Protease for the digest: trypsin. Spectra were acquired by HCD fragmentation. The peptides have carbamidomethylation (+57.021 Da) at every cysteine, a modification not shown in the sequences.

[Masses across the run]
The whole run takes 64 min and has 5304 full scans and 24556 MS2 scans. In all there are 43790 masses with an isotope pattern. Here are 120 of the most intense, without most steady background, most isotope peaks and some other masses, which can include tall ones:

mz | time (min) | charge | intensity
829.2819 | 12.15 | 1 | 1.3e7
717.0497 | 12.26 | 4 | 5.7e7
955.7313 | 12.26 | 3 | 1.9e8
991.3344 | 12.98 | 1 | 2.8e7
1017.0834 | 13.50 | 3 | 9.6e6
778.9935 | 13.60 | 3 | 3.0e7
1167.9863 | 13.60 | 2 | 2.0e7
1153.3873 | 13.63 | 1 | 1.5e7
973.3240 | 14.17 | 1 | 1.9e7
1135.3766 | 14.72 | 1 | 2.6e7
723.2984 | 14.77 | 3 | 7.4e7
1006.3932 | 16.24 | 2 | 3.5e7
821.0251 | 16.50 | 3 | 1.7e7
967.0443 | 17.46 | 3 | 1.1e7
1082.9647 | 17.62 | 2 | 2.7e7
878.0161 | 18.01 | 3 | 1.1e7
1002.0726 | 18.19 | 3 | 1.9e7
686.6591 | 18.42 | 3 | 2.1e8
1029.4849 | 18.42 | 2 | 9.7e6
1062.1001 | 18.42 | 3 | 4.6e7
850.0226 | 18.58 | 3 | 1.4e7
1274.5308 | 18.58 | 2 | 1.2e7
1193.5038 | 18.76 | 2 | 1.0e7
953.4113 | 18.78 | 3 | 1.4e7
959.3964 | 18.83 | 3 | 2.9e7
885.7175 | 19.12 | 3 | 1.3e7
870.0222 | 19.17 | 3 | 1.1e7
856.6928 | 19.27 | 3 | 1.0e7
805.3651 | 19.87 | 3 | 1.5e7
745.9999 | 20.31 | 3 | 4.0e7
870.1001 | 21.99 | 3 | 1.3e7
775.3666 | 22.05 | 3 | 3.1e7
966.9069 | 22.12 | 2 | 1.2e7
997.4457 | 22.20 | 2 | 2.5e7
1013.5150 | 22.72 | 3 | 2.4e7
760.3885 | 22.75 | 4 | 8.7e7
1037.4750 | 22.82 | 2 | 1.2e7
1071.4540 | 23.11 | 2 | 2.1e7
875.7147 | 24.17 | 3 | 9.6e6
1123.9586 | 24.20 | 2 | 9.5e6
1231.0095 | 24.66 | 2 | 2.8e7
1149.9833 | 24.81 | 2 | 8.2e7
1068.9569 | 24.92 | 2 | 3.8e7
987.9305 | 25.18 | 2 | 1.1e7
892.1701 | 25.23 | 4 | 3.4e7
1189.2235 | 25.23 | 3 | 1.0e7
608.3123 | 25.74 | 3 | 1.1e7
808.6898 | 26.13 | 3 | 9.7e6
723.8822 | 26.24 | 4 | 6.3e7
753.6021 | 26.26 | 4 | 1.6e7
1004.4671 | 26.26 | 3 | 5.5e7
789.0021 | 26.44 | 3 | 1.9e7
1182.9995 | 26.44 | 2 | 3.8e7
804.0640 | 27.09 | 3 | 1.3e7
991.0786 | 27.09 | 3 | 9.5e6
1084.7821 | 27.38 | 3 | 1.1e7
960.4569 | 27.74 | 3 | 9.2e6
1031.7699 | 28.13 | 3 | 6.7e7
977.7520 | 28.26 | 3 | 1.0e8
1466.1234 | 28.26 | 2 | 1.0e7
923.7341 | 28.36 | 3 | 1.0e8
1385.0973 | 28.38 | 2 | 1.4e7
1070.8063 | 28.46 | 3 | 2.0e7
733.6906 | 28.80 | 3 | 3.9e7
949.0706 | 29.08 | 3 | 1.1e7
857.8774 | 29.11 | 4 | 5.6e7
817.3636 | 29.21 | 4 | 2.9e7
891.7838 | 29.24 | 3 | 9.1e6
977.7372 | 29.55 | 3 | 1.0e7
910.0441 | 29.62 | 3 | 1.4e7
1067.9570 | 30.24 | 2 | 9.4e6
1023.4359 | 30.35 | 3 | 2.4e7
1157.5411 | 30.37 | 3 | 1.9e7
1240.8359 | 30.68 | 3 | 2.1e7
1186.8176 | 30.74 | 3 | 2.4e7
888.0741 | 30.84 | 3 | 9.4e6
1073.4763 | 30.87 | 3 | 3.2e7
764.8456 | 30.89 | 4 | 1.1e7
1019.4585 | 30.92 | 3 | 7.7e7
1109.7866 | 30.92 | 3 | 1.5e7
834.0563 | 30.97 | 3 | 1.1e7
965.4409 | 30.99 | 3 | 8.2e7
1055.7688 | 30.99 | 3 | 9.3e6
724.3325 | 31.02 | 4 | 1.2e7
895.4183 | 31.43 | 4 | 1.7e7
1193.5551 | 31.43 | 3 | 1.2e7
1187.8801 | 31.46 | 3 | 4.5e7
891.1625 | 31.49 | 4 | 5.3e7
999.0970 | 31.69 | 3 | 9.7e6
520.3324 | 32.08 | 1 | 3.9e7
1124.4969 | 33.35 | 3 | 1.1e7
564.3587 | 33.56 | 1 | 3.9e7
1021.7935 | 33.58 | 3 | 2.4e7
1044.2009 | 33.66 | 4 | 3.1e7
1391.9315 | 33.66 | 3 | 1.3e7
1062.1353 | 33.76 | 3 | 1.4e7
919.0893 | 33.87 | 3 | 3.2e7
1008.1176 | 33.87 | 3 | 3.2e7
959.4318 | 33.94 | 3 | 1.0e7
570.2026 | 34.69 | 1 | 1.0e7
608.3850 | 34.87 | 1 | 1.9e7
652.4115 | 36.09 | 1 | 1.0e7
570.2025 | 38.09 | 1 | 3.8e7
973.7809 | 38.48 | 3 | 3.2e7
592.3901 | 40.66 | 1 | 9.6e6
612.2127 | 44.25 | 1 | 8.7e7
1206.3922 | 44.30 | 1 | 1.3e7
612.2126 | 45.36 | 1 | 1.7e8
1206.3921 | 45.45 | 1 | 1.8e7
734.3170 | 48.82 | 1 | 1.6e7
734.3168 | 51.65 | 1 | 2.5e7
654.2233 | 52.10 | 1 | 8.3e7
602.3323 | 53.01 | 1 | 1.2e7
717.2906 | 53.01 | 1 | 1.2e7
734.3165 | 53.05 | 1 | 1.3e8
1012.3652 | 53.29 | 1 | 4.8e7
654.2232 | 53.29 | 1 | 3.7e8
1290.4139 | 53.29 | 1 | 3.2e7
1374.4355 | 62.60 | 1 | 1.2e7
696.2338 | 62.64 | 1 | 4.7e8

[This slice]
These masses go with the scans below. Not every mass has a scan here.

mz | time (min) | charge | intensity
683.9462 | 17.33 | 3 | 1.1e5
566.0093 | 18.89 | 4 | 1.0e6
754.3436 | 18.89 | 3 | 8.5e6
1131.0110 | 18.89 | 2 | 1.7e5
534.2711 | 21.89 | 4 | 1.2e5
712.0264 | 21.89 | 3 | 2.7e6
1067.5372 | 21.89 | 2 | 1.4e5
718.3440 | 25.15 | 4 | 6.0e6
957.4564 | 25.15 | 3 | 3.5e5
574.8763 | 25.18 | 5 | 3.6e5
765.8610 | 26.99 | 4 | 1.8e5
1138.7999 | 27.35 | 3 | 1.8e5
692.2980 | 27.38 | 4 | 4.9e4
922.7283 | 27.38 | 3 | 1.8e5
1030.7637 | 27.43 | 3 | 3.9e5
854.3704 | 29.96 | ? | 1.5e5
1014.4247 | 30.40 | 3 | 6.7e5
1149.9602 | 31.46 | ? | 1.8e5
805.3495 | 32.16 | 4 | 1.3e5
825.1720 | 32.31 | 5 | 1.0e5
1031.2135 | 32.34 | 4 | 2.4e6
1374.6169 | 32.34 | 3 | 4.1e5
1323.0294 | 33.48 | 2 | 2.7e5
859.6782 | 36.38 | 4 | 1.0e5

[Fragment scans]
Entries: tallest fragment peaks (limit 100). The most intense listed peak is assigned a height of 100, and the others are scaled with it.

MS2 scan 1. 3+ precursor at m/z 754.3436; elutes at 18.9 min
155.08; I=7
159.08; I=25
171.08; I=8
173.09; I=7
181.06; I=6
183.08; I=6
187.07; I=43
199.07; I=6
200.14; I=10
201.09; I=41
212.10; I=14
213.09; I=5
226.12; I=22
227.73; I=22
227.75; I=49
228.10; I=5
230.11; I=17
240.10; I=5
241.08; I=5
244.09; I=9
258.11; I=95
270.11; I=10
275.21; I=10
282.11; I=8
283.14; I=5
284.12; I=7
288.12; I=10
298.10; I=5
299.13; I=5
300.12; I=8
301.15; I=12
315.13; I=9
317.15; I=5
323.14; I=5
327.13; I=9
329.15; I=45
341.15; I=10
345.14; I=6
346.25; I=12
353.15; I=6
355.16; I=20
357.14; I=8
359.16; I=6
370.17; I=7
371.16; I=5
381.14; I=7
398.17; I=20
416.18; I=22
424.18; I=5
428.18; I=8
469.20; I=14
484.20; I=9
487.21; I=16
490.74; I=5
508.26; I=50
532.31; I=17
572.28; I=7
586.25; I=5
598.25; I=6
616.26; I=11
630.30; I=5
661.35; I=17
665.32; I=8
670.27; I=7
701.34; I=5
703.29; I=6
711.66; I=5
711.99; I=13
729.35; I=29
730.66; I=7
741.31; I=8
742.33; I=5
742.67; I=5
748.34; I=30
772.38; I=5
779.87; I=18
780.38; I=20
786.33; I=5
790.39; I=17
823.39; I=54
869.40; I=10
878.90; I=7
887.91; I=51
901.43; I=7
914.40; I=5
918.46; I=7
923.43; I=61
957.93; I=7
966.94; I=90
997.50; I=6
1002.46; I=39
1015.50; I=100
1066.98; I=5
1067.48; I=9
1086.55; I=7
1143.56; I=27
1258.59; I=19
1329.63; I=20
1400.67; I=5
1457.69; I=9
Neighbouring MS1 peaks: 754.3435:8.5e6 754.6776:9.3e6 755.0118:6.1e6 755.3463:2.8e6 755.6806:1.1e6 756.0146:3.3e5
Explained peaks: 275.21 (y2 +KK), 346.25 (y3 +A), 532.31 (y5 +GE), 661.35 (y6 +E), 790.39 (y7 +E), 918.46 (y8 +Q), 1015.50 (y9 +P), 508.26 (y9 2+), 1086.55 (y10 +A), 1143.56 (y11 +G), 572.28 (y11 2+), 1258.59 (y12 +D), 1329.63 (y13 +A), 665.32 (y13 2+), 1400.67 (y14 +A), 1457.69 (y15 +G), 729.35 (y15 2+), 779.87 (y16 2+ +T), 823.39 (y17 2+ +S), 887.91 (y18 2+ +E), 923.43 (y19 2+ +A), 966.94 (y20 2+ +S), 1002.46 (y21 2+ +A), 1066.98 (y22 2+ +E), 711.66 (y22 3+), 730.66 (y23 3+ +G), 258.11 (b3 +AGE), 329.15 (b4 +A), 416.18 (b5 +S), 487.21 (b6 +A), 616.26 (b7 +E), 703.29 (b8 +S), 772.38 (y7-H2O), 901.43 (y8-NH3), 997.50 (y9-H2O), 878.90 (y18-H2O 2+), 957.93 (y20-H2O 2+), 240.10 (b3-H2O), 398.17 (b5-H2O), 469.20 (b6-H2O), 598.25 (b7-H2O), 786.33 (b9-H2O), 230.11 (a3), 301.15 (a4), 748.34 (p-H2O 3+), 159.08 (int. AS), 173.09 (int. EA-CO), 183.08 (int. EA-H2O), 187.07 (int. GE), 200.14 (int. AK), 201.09 (int. EA), 226.12 (int. PQ), 244.09 (int. ADG), 270.11 (int. EAS-H2O), 288.12 (int. EAS), 315.13 (int. GAAD), 317.15 (int. STGA), 341.15 (int. DGAP), 345.14 (int. GEAS), 355.16 (int. PQE), 359.16 (int. EASA), 484.20 (int. PQEE), 670.27 (int. PQEEGE), 780.38 (y16 2+ isotope), 1067.48 (y22 2+ isotope)
Interpretation: AGEASAESTGAADGAPQEEGEAKK, probability 0.99

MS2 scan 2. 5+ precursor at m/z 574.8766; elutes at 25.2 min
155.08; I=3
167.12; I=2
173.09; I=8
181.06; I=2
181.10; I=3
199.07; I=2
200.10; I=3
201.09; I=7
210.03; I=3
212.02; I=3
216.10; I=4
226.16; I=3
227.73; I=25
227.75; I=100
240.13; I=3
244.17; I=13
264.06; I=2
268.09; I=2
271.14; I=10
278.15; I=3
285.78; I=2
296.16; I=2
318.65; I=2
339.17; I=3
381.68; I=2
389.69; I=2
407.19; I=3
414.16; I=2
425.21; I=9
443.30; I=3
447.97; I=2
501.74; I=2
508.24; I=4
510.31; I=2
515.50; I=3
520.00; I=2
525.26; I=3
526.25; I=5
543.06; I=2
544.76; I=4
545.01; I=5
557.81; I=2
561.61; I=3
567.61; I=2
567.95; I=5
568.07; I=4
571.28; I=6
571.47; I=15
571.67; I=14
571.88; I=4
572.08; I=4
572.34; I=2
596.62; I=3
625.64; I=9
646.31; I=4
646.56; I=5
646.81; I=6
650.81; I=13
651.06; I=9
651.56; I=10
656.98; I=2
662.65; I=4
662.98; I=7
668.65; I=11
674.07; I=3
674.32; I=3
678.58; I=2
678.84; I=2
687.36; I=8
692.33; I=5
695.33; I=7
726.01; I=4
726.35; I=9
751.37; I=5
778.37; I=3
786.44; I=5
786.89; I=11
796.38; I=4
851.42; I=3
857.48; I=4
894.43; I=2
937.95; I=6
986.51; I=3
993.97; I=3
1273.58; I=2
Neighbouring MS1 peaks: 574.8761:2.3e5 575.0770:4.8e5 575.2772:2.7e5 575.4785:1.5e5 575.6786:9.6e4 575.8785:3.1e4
Explained peaks: 244.17 (y2 +PK), 443.30 (y4 +AK), 572.34 (y5 +E), 687.36 (y6 +D), 786.44 (y7 +V), 857.48 (y8 +A), 986.51 (y9 +E), 557.81 (y10 2+ +K), 751.37 (y13 2+ +EEE), 786.89 (y14 2+ +A), 567.61 (y15 3+ +Q), 894.43 (y16 2+ +S), 596.62 (y16 3+), 937.95 (y17 2+ +S), 625.64 (y17 3+), 668.65 (y18 3+ +E), 692.33 (y19 3+ +A), 726.01 (y20 3+ +T), 271.14 (b3 +AAQ), 695.33 (b7), 796.38 (b8 +T), 226.16 (y2-H2O), 993.97 (y18-NH3 2+), 778.37 (b8-H2O), 571.28 (p-H2O 5+), 571.47 (p-NH3 5+), 278.15 (int. PPT-H2O), 296.16 (int. PPT), 425.21 (int. PPTE), 526.25 (int. PPTET), 571.67 (p-NH3 5+ isotope), 571.88 (p-NH3 5+ 2nd isotope), 572.08 (p-NH3 5+ 3rd isotope), 726.35 (y20 3+ isotope)
Interpretation: AAQPPTETAESSQAEEEKEAVDEAKPK, probability 0.99

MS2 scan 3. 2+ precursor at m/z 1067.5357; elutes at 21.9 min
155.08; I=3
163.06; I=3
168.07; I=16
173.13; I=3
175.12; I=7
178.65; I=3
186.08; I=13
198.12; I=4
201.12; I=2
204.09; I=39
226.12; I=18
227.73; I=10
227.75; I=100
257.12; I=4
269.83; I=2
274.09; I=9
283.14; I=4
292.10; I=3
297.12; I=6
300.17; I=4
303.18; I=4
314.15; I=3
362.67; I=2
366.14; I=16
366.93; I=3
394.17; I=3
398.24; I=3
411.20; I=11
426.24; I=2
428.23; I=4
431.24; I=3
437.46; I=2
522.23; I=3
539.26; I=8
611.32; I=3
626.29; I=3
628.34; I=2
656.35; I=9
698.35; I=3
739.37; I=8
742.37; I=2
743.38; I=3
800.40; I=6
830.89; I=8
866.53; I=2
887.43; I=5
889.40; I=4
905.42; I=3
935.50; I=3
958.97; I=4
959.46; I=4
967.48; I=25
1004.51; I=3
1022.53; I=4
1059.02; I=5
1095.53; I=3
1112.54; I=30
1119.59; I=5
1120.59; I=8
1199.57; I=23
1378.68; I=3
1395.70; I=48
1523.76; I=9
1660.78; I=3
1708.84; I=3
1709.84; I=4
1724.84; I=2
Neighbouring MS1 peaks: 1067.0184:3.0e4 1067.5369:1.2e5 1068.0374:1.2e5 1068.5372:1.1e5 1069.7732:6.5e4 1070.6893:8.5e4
Explained peaks: 175.12 (y1 +R), 303.18 (y2 +Q), 431.24 (y3 +Q), 656.35 (y5 +PQ), 743.38 (y6 +S), 800.40 (y7 +G), 887.43 (y8 +S), 1112.54 (y10 +PQ), 1199.57 (y11 +S), 1395.70 (y13 +PV), 698.35 (y13 2+), 1523.76 (y14 +Q), 1708.84 (y16 +GQ), 967.48 (y18 2+ +PQ), 201.12 (b2 +LS), 426.24 (b4 +PQ), 611.32 (b6 +GQ), 739.37 (b7 +Q), 1022.53 (b10 +PVS), 1095.53 (y10-NH3), 1378.68 (y13-NH3), 1004.51 (b10-H2O), 173.13 (a2), 398.24 (a4), 1059.02 (p-NH3 2+), 283.14 (int. PQG), 314.15 (int. QGQ), 411.20 (int. PQGQ), 539.26 (int. PQGQQ), 1709.84 (y16 isotope)
Interpretation: LSPQGQQPVSPQSGSPQQQR, probability 0.99

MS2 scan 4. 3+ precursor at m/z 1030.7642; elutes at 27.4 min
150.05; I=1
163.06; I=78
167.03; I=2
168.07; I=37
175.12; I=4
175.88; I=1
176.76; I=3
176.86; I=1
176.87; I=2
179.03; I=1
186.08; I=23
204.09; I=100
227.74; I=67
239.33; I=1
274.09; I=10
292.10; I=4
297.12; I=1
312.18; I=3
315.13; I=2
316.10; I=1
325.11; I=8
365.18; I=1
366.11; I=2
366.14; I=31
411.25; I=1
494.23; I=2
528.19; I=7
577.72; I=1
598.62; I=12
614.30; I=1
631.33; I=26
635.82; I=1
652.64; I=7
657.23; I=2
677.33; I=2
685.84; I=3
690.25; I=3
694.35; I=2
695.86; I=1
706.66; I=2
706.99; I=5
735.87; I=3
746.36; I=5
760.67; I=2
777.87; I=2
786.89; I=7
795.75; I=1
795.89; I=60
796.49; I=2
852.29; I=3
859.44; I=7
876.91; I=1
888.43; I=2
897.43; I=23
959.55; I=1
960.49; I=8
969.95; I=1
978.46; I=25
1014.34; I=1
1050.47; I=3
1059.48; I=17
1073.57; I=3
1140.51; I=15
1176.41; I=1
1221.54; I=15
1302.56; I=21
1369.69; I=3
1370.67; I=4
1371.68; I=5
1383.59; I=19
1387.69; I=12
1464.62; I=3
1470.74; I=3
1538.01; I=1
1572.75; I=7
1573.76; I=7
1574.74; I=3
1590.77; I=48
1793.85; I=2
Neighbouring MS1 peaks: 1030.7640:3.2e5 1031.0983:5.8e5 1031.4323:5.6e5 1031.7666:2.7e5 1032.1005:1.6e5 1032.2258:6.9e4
Explained peaks: 175.12 (y1 +R), 312.18 (y2 +H), 411.25 (y3 +V), 631.33 (y5 +GY), 746.36 (y6 +D), 859.44 (y7 +L), 960.49 (y8 +T), 1073.57 (y9 +L), 315.13 (b3 +EAN), 614.30 (y5-NH3), 297.12 (b3-H2O), 168.07 (ox HexNAc-2H2O), 186.08 (ox HexNAc-H2O), 204.09 (ox HexNAc), 366.14 (ox HexHexNAc), 528.19 (ox Hex2HexNAc), 598.62 (Y2 3+), 652.64 (Y3 3+), 694.35 (Y0 2+), 706.66 (Y4 3+), 760.67 (Y5 3+), 795.89 (Y1 2+), 897.43 (Y2 2+), 978.46 (Y3 2+), 1140.51 (Y5 2+), 1387.69 (Y0), 1590.77 (Y1), 1793.85 (Y2)
Interpretation: EANLTLDGYVHR carrying about 1703 Da of N-glycan of unsettled composition, probability 0.90

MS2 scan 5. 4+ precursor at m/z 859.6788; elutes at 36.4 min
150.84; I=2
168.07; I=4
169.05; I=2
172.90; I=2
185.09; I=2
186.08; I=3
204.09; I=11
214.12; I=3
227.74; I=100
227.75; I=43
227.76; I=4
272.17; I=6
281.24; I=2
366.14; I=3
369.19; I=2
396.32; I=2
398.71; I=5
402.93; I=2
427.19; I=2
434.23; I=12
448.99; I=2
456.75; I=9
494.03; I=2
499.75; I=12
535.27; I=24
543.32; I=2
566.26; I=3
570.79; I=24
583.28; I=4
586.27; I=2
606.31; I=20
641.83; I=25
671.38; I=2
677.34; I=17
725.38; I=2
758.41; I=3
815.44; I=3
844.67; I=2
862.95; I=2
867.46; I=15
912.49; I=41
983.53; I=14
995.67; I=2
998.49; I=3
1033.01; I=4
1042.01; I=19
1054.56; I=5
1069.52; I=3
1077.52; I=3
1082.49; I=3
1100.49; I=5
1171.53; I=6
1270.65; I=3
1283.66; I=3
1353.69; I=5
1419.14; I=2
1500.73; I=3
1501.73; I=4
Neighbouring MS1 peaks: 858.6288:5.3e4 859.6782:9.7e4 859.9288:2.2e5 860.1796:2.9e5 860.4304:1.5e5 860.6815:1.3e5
Explained peaks: 272.17 (y2 +PR), 543.32 (y5 +GTL), 671.38 (y7 +GA), 758.41 (y8 +S), 815.44 (y9 +G), 912.49 (y10 +P), 456.75 (y10 2+), 983.53 (y11 +A), 1054.56 (y12 +A), 1500.73 (y18), 1042.01 (y25 2+), 1077.52 (y26 2+ +A), 185.09 (b2 +(ac)-AA), 725.38 (b7), 398.71 (b8 2+ +A), 867.46 (b9 +A), 434.23 (b9 2+), 998.49 (b10 +M), 499.75 (b10 2+), 1069.52 (b11 +A), 535.27 (b11 2+), 570.79 (b12 2+ +A), 606.31 (b13 2+ +A), 641.83 (b14 2+ +A), 1353.69 (b15 +A), 677.34 (b15 2+), 1033.01 (y25-H2O 2+), 214.12 (int. AAA), 427.19 (int. PASGN), 1501.73 (y18 isotope)
Interpretation: (ac)-AASKPVEAAMAAAAAPASGNGVGSSGGTAAPGSGAGTLPR, probability 0.90

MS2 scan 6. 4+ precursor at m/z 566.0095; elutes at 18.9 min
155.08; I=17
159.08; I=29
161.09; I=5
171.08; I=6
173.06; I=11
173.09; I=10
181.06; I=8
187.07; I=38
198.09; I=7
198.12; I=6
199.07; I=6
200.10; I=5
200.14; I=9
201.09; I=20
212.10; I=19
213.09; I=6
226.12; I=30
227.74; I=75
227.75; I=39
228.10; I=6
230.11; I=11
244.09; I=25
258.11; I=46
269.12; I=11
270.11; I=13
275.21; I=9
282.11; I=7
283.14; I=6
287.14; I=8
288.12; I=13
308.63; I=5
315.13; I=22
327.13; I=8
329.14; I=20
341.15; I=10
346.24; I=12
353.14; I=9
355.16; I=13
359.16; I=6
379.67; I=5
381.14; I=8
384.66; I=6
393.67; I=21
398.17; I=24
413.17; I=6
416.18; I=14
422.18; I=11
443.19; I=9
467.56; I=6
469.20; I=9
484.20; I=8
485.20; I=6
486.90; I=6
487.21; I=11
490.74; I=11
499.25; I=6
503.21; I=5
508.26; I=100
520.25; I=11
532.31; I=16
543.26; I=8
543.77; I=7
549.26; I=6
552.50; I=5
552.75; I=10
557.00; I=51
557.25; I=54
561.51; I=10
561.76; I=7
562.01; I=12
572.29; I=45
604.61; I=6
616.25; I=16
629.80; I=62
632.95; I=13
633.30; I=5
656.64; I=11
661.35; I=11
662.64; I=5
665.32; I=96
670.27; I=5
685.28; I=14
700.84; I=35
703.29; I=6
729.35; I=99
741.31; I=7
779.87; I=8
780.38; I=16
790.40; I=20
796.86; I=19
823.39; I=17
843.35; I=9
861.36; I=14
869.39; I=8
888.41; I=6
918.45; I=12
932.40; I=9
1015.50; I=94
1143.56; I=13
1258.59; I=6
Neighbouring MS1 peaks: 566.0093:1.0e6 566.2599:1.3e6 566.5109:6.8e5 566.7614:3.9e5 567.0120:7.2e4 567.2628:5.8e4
The same neutral mass as scan 1, in a different charge state and at about the same time. The peaks in common include scan 1's y9 2+, y11, y11 2+, y12, y13 2+, y15 2+, y16 2+ and y17 2+.
Explained peaks: 275.21 (y2 +KK), 346.24 (y3 +A), 532.31 (y5 +GE), 661.35 (y6 +E), 790.40 (y7 +E), 918.45 (y8 +Q), 1015.50 (y9 +P), 508.26 (y9 2+), 543.77 (y10 2+ +A), 1143.56 (y11 +G), 572.29 (y11 2+), 1258.59 (y12 +D), 629.80 (y12 2+), 665.32 (y13 2+ +A), 700.84 (y14 2+ +A), 467.56 (y14 3+), 729.35 (y15 2+ +G), 779.87 (y16 2+ +T), 520.25 (y16 3+), 823.39 (y17 2+ +S), 549.26 (y17 3+), 258.11 (b3 +AGE), 329.14 (b4 +A), 416.18 (b5 +S), 487.21 (b6 +A), 616.25 (b7 +E), 703.29 (b8 +S), 861.36 (b10 +TG), 932.40 (b11 +A), 499.25 (y9-H2O 2+), 398.17 (b5-H2O), 469.20 (b6-H2O), 685.28 (b8-H2O), 843.35 (b10-H2O), 230.11 (a3), 561.51 (p-H2O 4+), 159.08 (int. AS), 173.06 (int. DG), 173.09 (int. EA-CO), 187.07 (int. GE), 198.12 (int. PQ-CO), 200.10 (int. GAA), 200.14 (int. AK), 201.09 (int. EA), 226.12 (int. PQ), 244.09 (int. ADG), 270.11 (int. EAS-H2O), 288.12 (int. EAS), 315.13 (int. GAAD), 341.15 (int. DGAP), 355.16 (int. PQE), 359.16 (int. EASA), 484.20 (int. PQEE), 670.27 (int. PQEEGE), 561.76 (p-H2O 4+ isotope), 562.01 (p-H2O 4+ 2nd isotope)
Interpretation: AGEASAESTGAADGAPQEEGEAKK, probability 0.99

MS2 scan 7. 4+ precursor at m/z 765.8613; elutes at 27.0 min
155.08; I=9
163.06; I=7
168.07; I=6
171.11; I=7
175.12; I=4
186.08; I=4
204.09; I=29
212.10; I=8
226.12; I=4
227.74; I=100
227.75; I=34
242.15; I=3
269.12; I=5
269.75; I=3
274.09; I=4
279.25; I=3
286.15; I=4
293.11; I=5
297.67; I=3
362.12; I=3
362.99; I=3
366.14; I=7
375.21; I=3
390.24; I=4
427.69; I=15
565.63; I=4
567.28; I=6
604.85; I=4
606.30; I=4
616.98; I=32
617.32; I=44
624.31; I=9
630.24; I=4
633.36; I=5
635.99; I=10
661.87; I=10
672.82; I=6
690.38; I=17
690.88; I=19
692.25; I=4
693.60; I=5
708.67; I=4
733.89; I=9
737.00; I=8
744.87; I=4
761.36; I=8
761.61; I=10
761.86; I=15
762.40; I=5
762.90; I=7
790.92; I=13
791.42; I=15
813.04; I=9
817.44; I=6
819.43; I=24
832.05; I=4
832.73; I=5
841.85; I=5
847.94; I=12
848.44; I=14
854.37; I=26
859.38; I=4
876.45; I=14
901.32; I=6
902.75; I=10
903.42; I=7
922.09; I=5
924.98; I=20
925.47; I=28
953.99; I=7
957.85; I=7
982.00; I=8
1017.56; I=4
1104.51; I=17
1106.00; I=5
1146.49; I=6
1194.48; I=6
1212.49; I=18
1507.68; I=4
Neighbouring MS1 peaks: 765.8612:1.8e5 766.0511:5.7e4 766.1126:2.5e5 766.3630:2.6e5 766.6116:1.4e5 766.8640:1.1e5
Explained peaks: 175.12 (y1 +R), 604.85 (y12 2+), 633.36 (y13 2+ +G), 661.87 (y14 2+ +G), 690.38 (y15 2+ +G), 733.89 (y16 2+ +S), 762.40 (y17 2+ +G), 790.92 (y18 2+ +G), 819.43 (y19 2+ +G), 847.94 (y20 2+ +G), 565.63 (y20 3+), 876.45 (y21 2+ +G), 924.98 (y22 2+ +P), 616.98 (y22 3+), 635.99 (y23 3+ +G), 982.00 (y24 2+ +G), 813.04 (y28 3+), 832.05 (y29 3+ +G), 171.11 (b2 +AV), 242.15 (b3 +A), 567.28 (b8), 624.31 (b9 +G), 1212.49 (b15), 286.15 (y2-NH3), 606.30 (b9-H2O), 1194.48 (b15-H2O), 761.36 (p-H2O 4+), 761.61 (p-NH3 4+), 212.10 (int. GGP), 269.12 (int. GGPG), 617.32 (y22 3+ isotope), 690.88 (y15 2+ isotope), 761.86 (p-NH3 4+ isotope), 762.90 (y17 2+ isotope), 791.42 (y18 2+ isotope), 848.44 (y20 2+ isotope), 925.47 (y22 2+ isotope)
Interpretation: AVAGGPGGGPGCCGGPGGGGGSGGGGGPTGGLRPLQR, probability 0.99

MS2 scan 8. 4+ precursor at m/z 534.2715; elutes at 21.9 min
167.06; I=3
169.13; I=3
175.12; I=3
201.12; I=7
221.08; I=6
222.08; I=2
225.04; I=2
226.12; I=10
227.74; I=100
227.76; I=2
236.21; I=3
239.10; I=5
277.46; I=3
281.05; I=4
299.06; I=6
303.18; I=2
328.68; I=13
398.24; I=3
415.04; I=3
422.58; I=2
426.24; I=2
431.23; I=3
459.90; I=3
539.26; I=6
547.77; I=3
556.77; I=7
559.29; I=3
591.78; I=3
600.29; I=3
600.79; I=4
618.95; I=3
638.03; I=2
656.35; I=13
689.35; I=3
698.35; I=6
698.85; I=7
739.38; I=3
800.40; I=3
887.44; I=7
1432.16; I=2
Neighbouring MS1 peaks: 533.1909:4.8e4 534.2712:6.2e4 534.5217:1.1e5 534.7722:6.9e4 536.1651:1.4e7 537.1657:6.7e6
The same neutral mass as scan 3, in a different charge state and at about the same time. Shared peaks include scan 3's b7, y1, y2, y3, y5, y7, y8 and y13 2+.
Explained peaks: 175.12 (y1 +R), 303.18 (y2 +Q), 431.23 (y3 +Q), 559.29 (y4 +Q), 656.35 (y5 +P), 328.68 (y5 2+), 800.40 (y7 +GS), 887.44 (y8 +S), 556.77 (y10 2+ +PQ), 600.29 (y11 2+ +S), 698.35 (y13 2+ +PV), 201.12 (b2 +LS), 426.24 (b4 +PQ), 739.38 (b7 +GQQ), 547.77 (y10-H2O 2+), 591.78 (y11-NH3 2+), 689.35 (y13-H2O 2+), 398.24 (a4), 539.26 (int. PQGQQ), 600.79 (y11 2+ isotope), 698.85 (y13 2+ isotope)
Interpretation: LSPQGQQPVSPQSGSPQQQR, probability 0.99

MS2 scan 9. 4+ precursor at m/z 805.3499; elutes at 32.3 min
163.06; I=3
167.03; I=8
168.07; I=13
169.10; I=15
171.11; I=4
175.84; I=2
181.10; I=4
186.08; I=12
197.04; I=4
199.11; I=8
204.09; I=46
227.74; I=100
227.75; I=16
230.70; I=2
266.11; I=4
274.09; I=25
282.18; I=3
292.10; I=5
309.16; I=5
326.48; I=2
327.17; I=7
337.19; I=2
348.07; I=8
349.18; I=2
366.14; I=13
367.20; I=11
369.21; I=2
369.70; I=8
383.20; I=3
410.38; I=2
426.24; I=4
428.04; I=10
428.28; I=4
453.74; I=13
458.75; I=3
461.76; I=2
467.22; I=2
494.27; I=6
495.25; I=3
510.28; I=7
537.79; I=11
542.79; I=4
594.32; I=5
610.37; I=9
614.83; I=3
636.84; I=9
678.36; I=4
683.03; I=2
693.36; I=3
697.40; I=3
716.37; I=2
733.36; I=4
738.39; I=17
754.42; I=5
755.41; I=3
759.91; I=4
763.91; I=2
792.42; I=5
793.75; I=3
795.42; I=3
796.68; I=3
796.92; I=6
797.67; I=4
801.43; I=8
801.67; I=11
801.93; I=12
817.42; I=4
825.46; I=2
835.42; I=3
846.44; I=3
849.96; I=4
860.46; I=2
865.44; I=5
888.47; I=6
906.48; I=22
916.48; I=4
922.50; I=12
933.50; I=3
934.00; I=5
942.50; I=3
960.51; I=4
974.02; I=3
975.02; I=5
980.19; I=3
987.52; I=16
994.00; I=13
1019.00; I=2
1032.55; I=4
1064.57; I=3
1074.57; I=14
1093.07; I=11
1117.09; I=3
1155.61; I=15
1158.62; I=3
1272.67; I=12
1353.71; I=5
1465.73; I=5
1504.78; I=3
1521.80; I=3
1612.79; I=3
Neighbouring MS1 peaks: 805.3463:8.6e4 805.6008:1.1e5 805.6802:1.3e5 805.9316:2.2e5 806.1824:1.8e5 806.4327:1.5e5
Explained peaks: nothing assigned
Interpretation: none found
Part of the spectrum fits: APLPPSGPAQAPAPTPAPTQVPTPAPAPASGPGPR [z=4] - 169.10 (b2), 282.18 (b3), 738.39 (y8), 906.48 (y10), 916.48 (b10), 987.52 (b11), 1074.57 (y12), 1155.61 (b13), 1272.67 (y14), 1353.71 (b15), 1521.80 (b17)

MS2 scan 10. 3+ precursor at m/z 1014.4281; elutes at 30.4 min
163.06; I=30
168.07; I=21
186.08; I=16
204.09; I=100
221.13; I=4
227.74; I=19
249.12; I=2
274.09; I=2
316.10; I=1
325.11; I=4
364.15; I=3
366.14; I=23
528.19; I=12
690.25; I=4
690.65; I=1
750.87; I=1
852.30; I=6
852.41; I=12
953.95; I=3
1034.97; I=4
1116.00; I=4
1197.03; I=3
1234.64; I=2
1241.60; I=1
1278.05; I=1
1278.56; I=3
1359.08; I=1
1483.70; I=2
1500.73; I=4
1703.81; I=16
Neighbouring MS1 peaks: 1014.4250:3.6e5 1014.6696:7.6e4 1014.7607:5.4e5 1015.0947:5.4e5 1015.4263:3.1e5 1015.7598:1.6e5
Explained peaks: nothing assigned
Interpretation: no reliable match

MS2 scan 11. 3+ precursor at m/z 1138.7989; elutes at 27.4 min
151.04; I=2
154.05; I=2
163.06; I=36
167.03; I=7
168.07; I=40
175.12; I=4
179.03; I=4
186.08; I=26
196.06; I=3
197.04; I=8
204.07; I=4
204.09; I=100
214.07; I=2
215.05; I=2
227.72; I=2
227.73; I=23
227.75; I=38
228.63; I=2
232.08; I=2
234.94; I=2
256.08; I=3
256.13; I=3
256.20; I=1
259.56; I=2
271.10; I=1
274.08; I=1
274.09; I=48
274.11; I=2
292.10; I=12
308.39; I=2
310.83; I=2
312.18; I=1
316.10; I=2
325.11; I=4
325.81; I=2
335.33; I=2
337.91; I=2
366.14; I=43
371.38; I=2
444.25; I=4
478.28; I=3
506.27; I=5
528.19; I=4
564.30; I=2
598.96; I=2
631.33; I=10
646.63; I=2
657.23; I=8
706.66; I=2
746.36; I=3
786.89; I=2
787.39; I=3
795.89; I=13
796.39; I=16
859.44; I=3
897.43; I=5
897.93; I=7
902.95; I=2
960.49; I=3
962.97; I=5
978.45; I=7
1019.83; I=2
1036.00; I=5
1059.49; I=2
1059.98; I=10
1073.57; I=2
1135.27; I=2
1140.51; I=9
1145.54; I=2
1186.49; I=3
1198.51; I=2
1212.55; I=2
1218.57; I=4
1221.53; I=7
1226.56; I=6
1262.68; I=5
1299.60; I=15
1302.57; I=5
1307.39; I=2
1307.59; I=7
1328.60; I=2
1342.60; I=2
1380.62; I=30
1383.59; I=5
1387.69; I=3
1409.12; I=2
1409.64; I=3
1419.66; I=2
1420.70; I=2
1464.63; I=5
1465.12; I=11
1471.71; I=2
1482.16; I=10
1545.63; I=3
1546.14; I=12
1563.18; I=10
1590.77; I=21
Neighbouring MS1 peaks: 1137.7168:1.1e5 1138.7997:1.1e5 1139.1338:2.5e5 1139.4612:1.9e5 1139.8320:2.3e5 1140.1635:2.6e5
Explained peaks: 175.12 (y1 +R), 312.18 (y2 +H), 631.33 (y5 +GYV), 746.36 (y6 +D), 859.44 (y7 +L), 960.49 (y8 +T), 1073.57 (y9 +L), 1059.49 (b10-NH3), 168.07 (ox HexNAc-2H2O), 186.08 (ox HexNAc-H2O), 204.09 (ox HexNAc), 366.14 (ox HexHexNAc), 528.19 (ox Hex2HexNAc), 706.66 (Y4 3+), 795.89 (Y1 2+), 897.43 (Y2 2+), 978.45 (Y3 2+), 1140.51 (Y5 2+), 1387.69 (Y0), 1590.77 (Y1), 796.39 (Y1 2+ isotope), 897.93 (Y2 2+ isotope)
Interpretation: EANLTLDGYVHR with an N-glycan of about 2027 Da, composition not settled, probability 0.90

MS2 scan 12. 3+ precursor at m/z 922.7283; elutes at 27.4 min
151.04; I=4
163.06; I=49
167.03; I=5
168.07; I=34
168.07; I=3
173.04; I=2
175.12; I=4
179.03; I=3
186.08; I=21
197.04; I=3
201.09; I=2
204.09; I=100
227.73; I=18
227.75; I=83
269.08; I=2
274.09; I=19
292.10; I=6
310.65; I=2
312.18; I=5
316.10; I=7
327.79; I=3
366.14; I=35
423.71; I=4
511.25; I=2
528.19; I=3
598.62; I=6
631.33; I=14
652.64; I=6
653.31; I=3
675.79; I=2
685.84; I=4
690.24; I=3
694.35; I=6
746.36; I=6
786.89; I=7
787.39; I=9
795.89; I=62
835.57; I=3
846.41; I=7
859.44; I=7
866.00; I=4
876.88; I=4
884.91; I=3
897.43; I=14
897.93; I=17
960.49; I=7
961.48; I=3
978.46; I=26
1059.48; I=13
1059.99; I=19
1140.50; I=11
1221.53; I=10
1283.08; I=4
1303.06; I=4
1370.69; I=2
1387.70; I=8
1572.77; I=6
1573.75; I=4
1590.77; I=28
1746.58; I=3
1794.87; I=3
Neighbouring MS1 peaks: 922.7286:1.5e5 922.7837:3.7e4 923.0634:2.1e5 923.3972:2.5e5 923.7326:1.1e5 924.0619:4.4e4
Explained peaks: 175.12 (y1 +R), 312.18 (y2 +H), 631.33 (y5 +GYV), 746.36 (y6 +D), 859.44 (y7 +L), 960.49 (y8 +T), 201.09 (b2 +EA), 511.25 (b5-H2O), 168.07 (ox HexNAc-2H2O), 186.08 (ox HexNAc-H2O), 204.09 (ox HexNAc), 366.14 (ox HexHexNAc), 528.19 (ox Hex2HexNAc), 598.62 (Y2 3+), 652.64 (Y3 3+), 694.35 (Y0 2+), 795.89 (Y1 2+), 897.43 (Y2 2+), 978.46 (Y3 2+), 1140.50 (Y5 2+), 1387.70 (Y0), 1590.77 (Y1), 897.93 (Y2 2+ isotope)
Interpretation: EANLTLDGYVHR with an N-glycan of about 1378 Da, composition not settled, probability 0.90

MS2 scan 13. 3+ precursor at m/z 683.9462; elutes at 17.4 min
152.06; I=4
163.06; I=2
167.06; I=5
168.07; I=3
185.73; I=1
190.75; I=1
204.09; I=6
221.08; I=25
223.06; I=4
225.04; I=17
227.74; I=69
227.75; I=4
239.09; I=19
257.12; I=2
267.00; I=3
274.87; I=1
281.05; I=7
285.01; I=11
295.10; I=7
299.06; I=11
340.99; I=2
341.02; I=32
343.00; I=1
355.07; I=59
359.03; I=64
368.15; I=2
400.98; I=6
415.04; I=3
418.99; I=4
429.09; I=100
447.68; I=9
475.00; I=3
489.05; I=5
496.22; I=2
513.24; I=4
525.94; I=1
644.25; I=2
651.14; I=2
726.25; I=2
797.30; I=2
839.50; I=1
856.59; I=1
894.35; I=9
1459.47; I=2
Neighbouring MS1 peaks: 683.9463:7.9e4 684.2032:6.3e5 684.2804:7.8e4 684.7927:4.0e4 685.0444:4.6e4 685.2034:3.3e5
Explained peaks: 726.25 (y6), 797.30 (y7 +A), 894.35 (y8 +P), 447.68 (y8 2+), 257.12 (b2 +QQ), 513.24 (b5 +AGQ), 368.15 (b4-NH3), 496.22 (b5-NH3)
Interpretation: QQAGQPSSEGGEPAGDCCSK, probability 0.90

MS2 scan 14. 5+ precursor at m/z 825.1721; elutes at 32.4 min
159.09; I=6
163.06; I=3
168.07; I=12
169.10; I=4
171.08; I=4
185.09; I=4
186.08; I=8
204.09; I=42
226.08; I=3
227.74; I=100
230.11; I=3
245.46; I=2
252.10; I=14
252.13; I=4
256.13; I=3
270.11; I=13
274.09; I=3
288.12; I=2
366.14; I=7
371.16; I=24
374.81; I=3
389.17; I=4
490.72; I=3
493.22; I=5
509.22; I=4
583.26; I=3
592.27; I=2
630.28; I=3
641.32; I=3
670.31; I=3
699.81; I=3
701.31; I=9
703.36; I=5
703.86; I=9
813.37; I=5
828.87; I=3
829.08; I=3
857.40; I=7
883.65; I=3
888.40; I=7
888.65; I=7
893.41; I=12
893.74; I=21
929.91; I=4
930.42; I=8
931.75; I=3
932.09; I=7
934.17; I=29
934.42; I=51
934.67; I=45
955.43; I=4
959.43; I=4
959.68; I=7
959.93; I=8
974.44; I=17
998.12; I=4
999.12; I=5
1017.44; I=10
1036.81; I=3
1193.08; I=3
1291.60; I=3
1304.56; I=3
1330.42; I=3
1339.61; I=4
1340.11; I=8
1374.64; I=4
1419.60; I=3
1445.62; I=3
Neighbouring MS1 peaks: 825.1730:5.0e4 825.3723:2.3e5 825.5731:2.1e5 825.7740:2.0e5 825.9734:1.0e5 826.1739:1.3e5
Explained peaks: 493.22 (y4), 630.28 (y5 +H), 701.31 (y6 +A), 857.40 (y8 +GV), 1017.44 (y9 +C), 509.22 (y9 2+), 1304.56 (y11 +TW), 1419.60 (y12 +D), 1339.61 (y23 2+), 893.41 (y23 3+), 931.75 (y24 3+ +D), 955.43 (y25 3+ +A), 974.44 (y26 3+ +G), 998.12 (y27 3+ +A), 288.12 (b3 +(ac)-ASS), 389.17 (b4 +T), 670.31 (b7 +PSP), 270.11 (b3-H2O), 371.16 (b4-H2O), 256.13 (int. SPA), 641.32 (int. PNTTNL), 159.09 (imm W), 893.74 (y23 3+ isotope), 932.09 (y24 3+ isotope), 1340.11 (y23 2+ isotope)
Interpretation: (ac)-ASSTPSPATSSNAGADPNTTNLRPTTYDTWCGVAHGCTR, probability 0.90

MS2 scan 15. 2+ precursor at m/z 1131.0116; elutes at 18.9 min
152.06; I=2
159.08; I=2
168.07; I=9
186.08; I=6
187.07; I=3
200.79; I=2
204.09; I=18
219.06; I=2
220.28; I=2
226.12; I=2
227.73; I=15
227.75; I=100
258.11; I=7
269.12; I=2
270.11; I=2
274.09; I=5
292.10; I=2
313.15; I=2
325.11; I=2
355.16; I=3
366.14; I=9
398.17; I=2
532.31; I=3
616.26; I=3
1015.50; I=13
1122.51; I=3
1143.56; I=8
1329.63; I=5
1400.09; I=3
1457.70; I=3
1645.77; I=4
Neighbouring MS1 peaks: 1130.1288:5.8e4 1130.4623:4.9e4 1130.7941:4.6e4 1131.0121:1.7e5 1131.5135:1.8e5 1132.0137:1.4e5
The same neutral mass as scan 6, at another charge and at about the same time. The peaks in common include that scan's b3, b7, y5, y9 and y11.
Explained peaks: 532.31 (y5), 1015.50 (y9), 1143.56 (y11 +GA), 1329.63 (y13 +AD), 1457.70 (y15 +GA), 1645.77 (y17 +ST), 258.11 (b3 +AGE), 616.26 (b7), 398.17 (b5-H2O), 1122.51 (p-NH3 2+), 226.12 (int. GAP), 355.16 (int. PQE)
Interpretation: AGEASAESTGAADGAPQEEGEAKK, probability 0.90

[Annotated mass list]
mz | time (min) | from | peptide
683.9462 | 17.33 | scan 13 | QQAGQPSSEGGEPAGDCCSK
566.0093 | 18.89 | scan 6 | AGEASAESTGAADGAPQEEGEAKK
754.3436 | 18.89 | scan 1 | AGEASAESTGAADGAPQEEGEAKK
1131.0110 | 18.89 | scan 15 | AGEASAESTGAADGAPQEEGEAKK
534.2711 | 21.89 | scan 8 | LSPQGQQPVSPQSGSPQQQR
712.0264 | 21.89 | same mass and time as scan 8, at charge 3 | LSPQGQQPVSPQSGSPQQQR
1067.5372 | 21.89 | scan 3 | LSPQGQQPVSPQSGSPQQQR
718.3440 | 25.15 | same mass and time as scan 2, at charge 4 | AAQPPTETAESSQAEEEKEAVDEAKPK
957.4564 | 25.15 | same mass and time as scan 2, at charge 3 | AAQPPTETAESSQAEEEKEAVDEAKPK
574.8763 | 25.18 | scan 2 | AAQPPTETAESSQAEEEKEAVDEAKPK
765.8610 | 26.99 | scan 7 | AVAGGPGGGPGCCGGPGGGGGSGGGGGPTGGLRPLQR
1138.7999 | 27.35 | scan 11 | EANLTLDGYVHR plus an N-glycan near 2027 Da; its composition is open
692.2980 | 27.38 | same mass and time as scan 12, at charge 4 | EANLTLDGYVHR plus an N-glycan near 1378 Da; its composition is open
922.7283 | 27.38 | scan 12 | EANLTLDGYVHR plus an N-glycan near 1378 Da; its composition is open
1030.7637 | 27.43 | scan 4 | EANLTLDGYVHR carrying about 1703 Da of N-glycan of unsettled composition
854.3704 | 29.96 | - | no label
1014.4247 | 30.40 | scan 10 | no label
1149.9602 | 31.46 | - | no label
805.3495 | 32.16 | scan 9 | no label
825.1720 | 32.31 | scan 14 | (ac)-ASSTPSPATSSNAGADPNTTNLRPTTYDTWCGVAHGCTR
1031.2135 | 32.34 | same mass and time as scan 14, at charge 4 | (ac)-ASSTPSPATSSNAGADPNTTNLRPTTYDTWCGVAHGCTR
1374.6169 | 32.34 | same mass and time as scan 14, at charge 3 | (ac)-ASSTPSPATSSNAGADPNTTNLRPTTYDTWCGVAHGCTR
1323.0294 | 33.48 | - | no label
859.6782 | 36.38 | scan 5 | (ac)-AASKPVEAAMAAAAAPASGNGVGSSGGTAAPGSGAGTLPR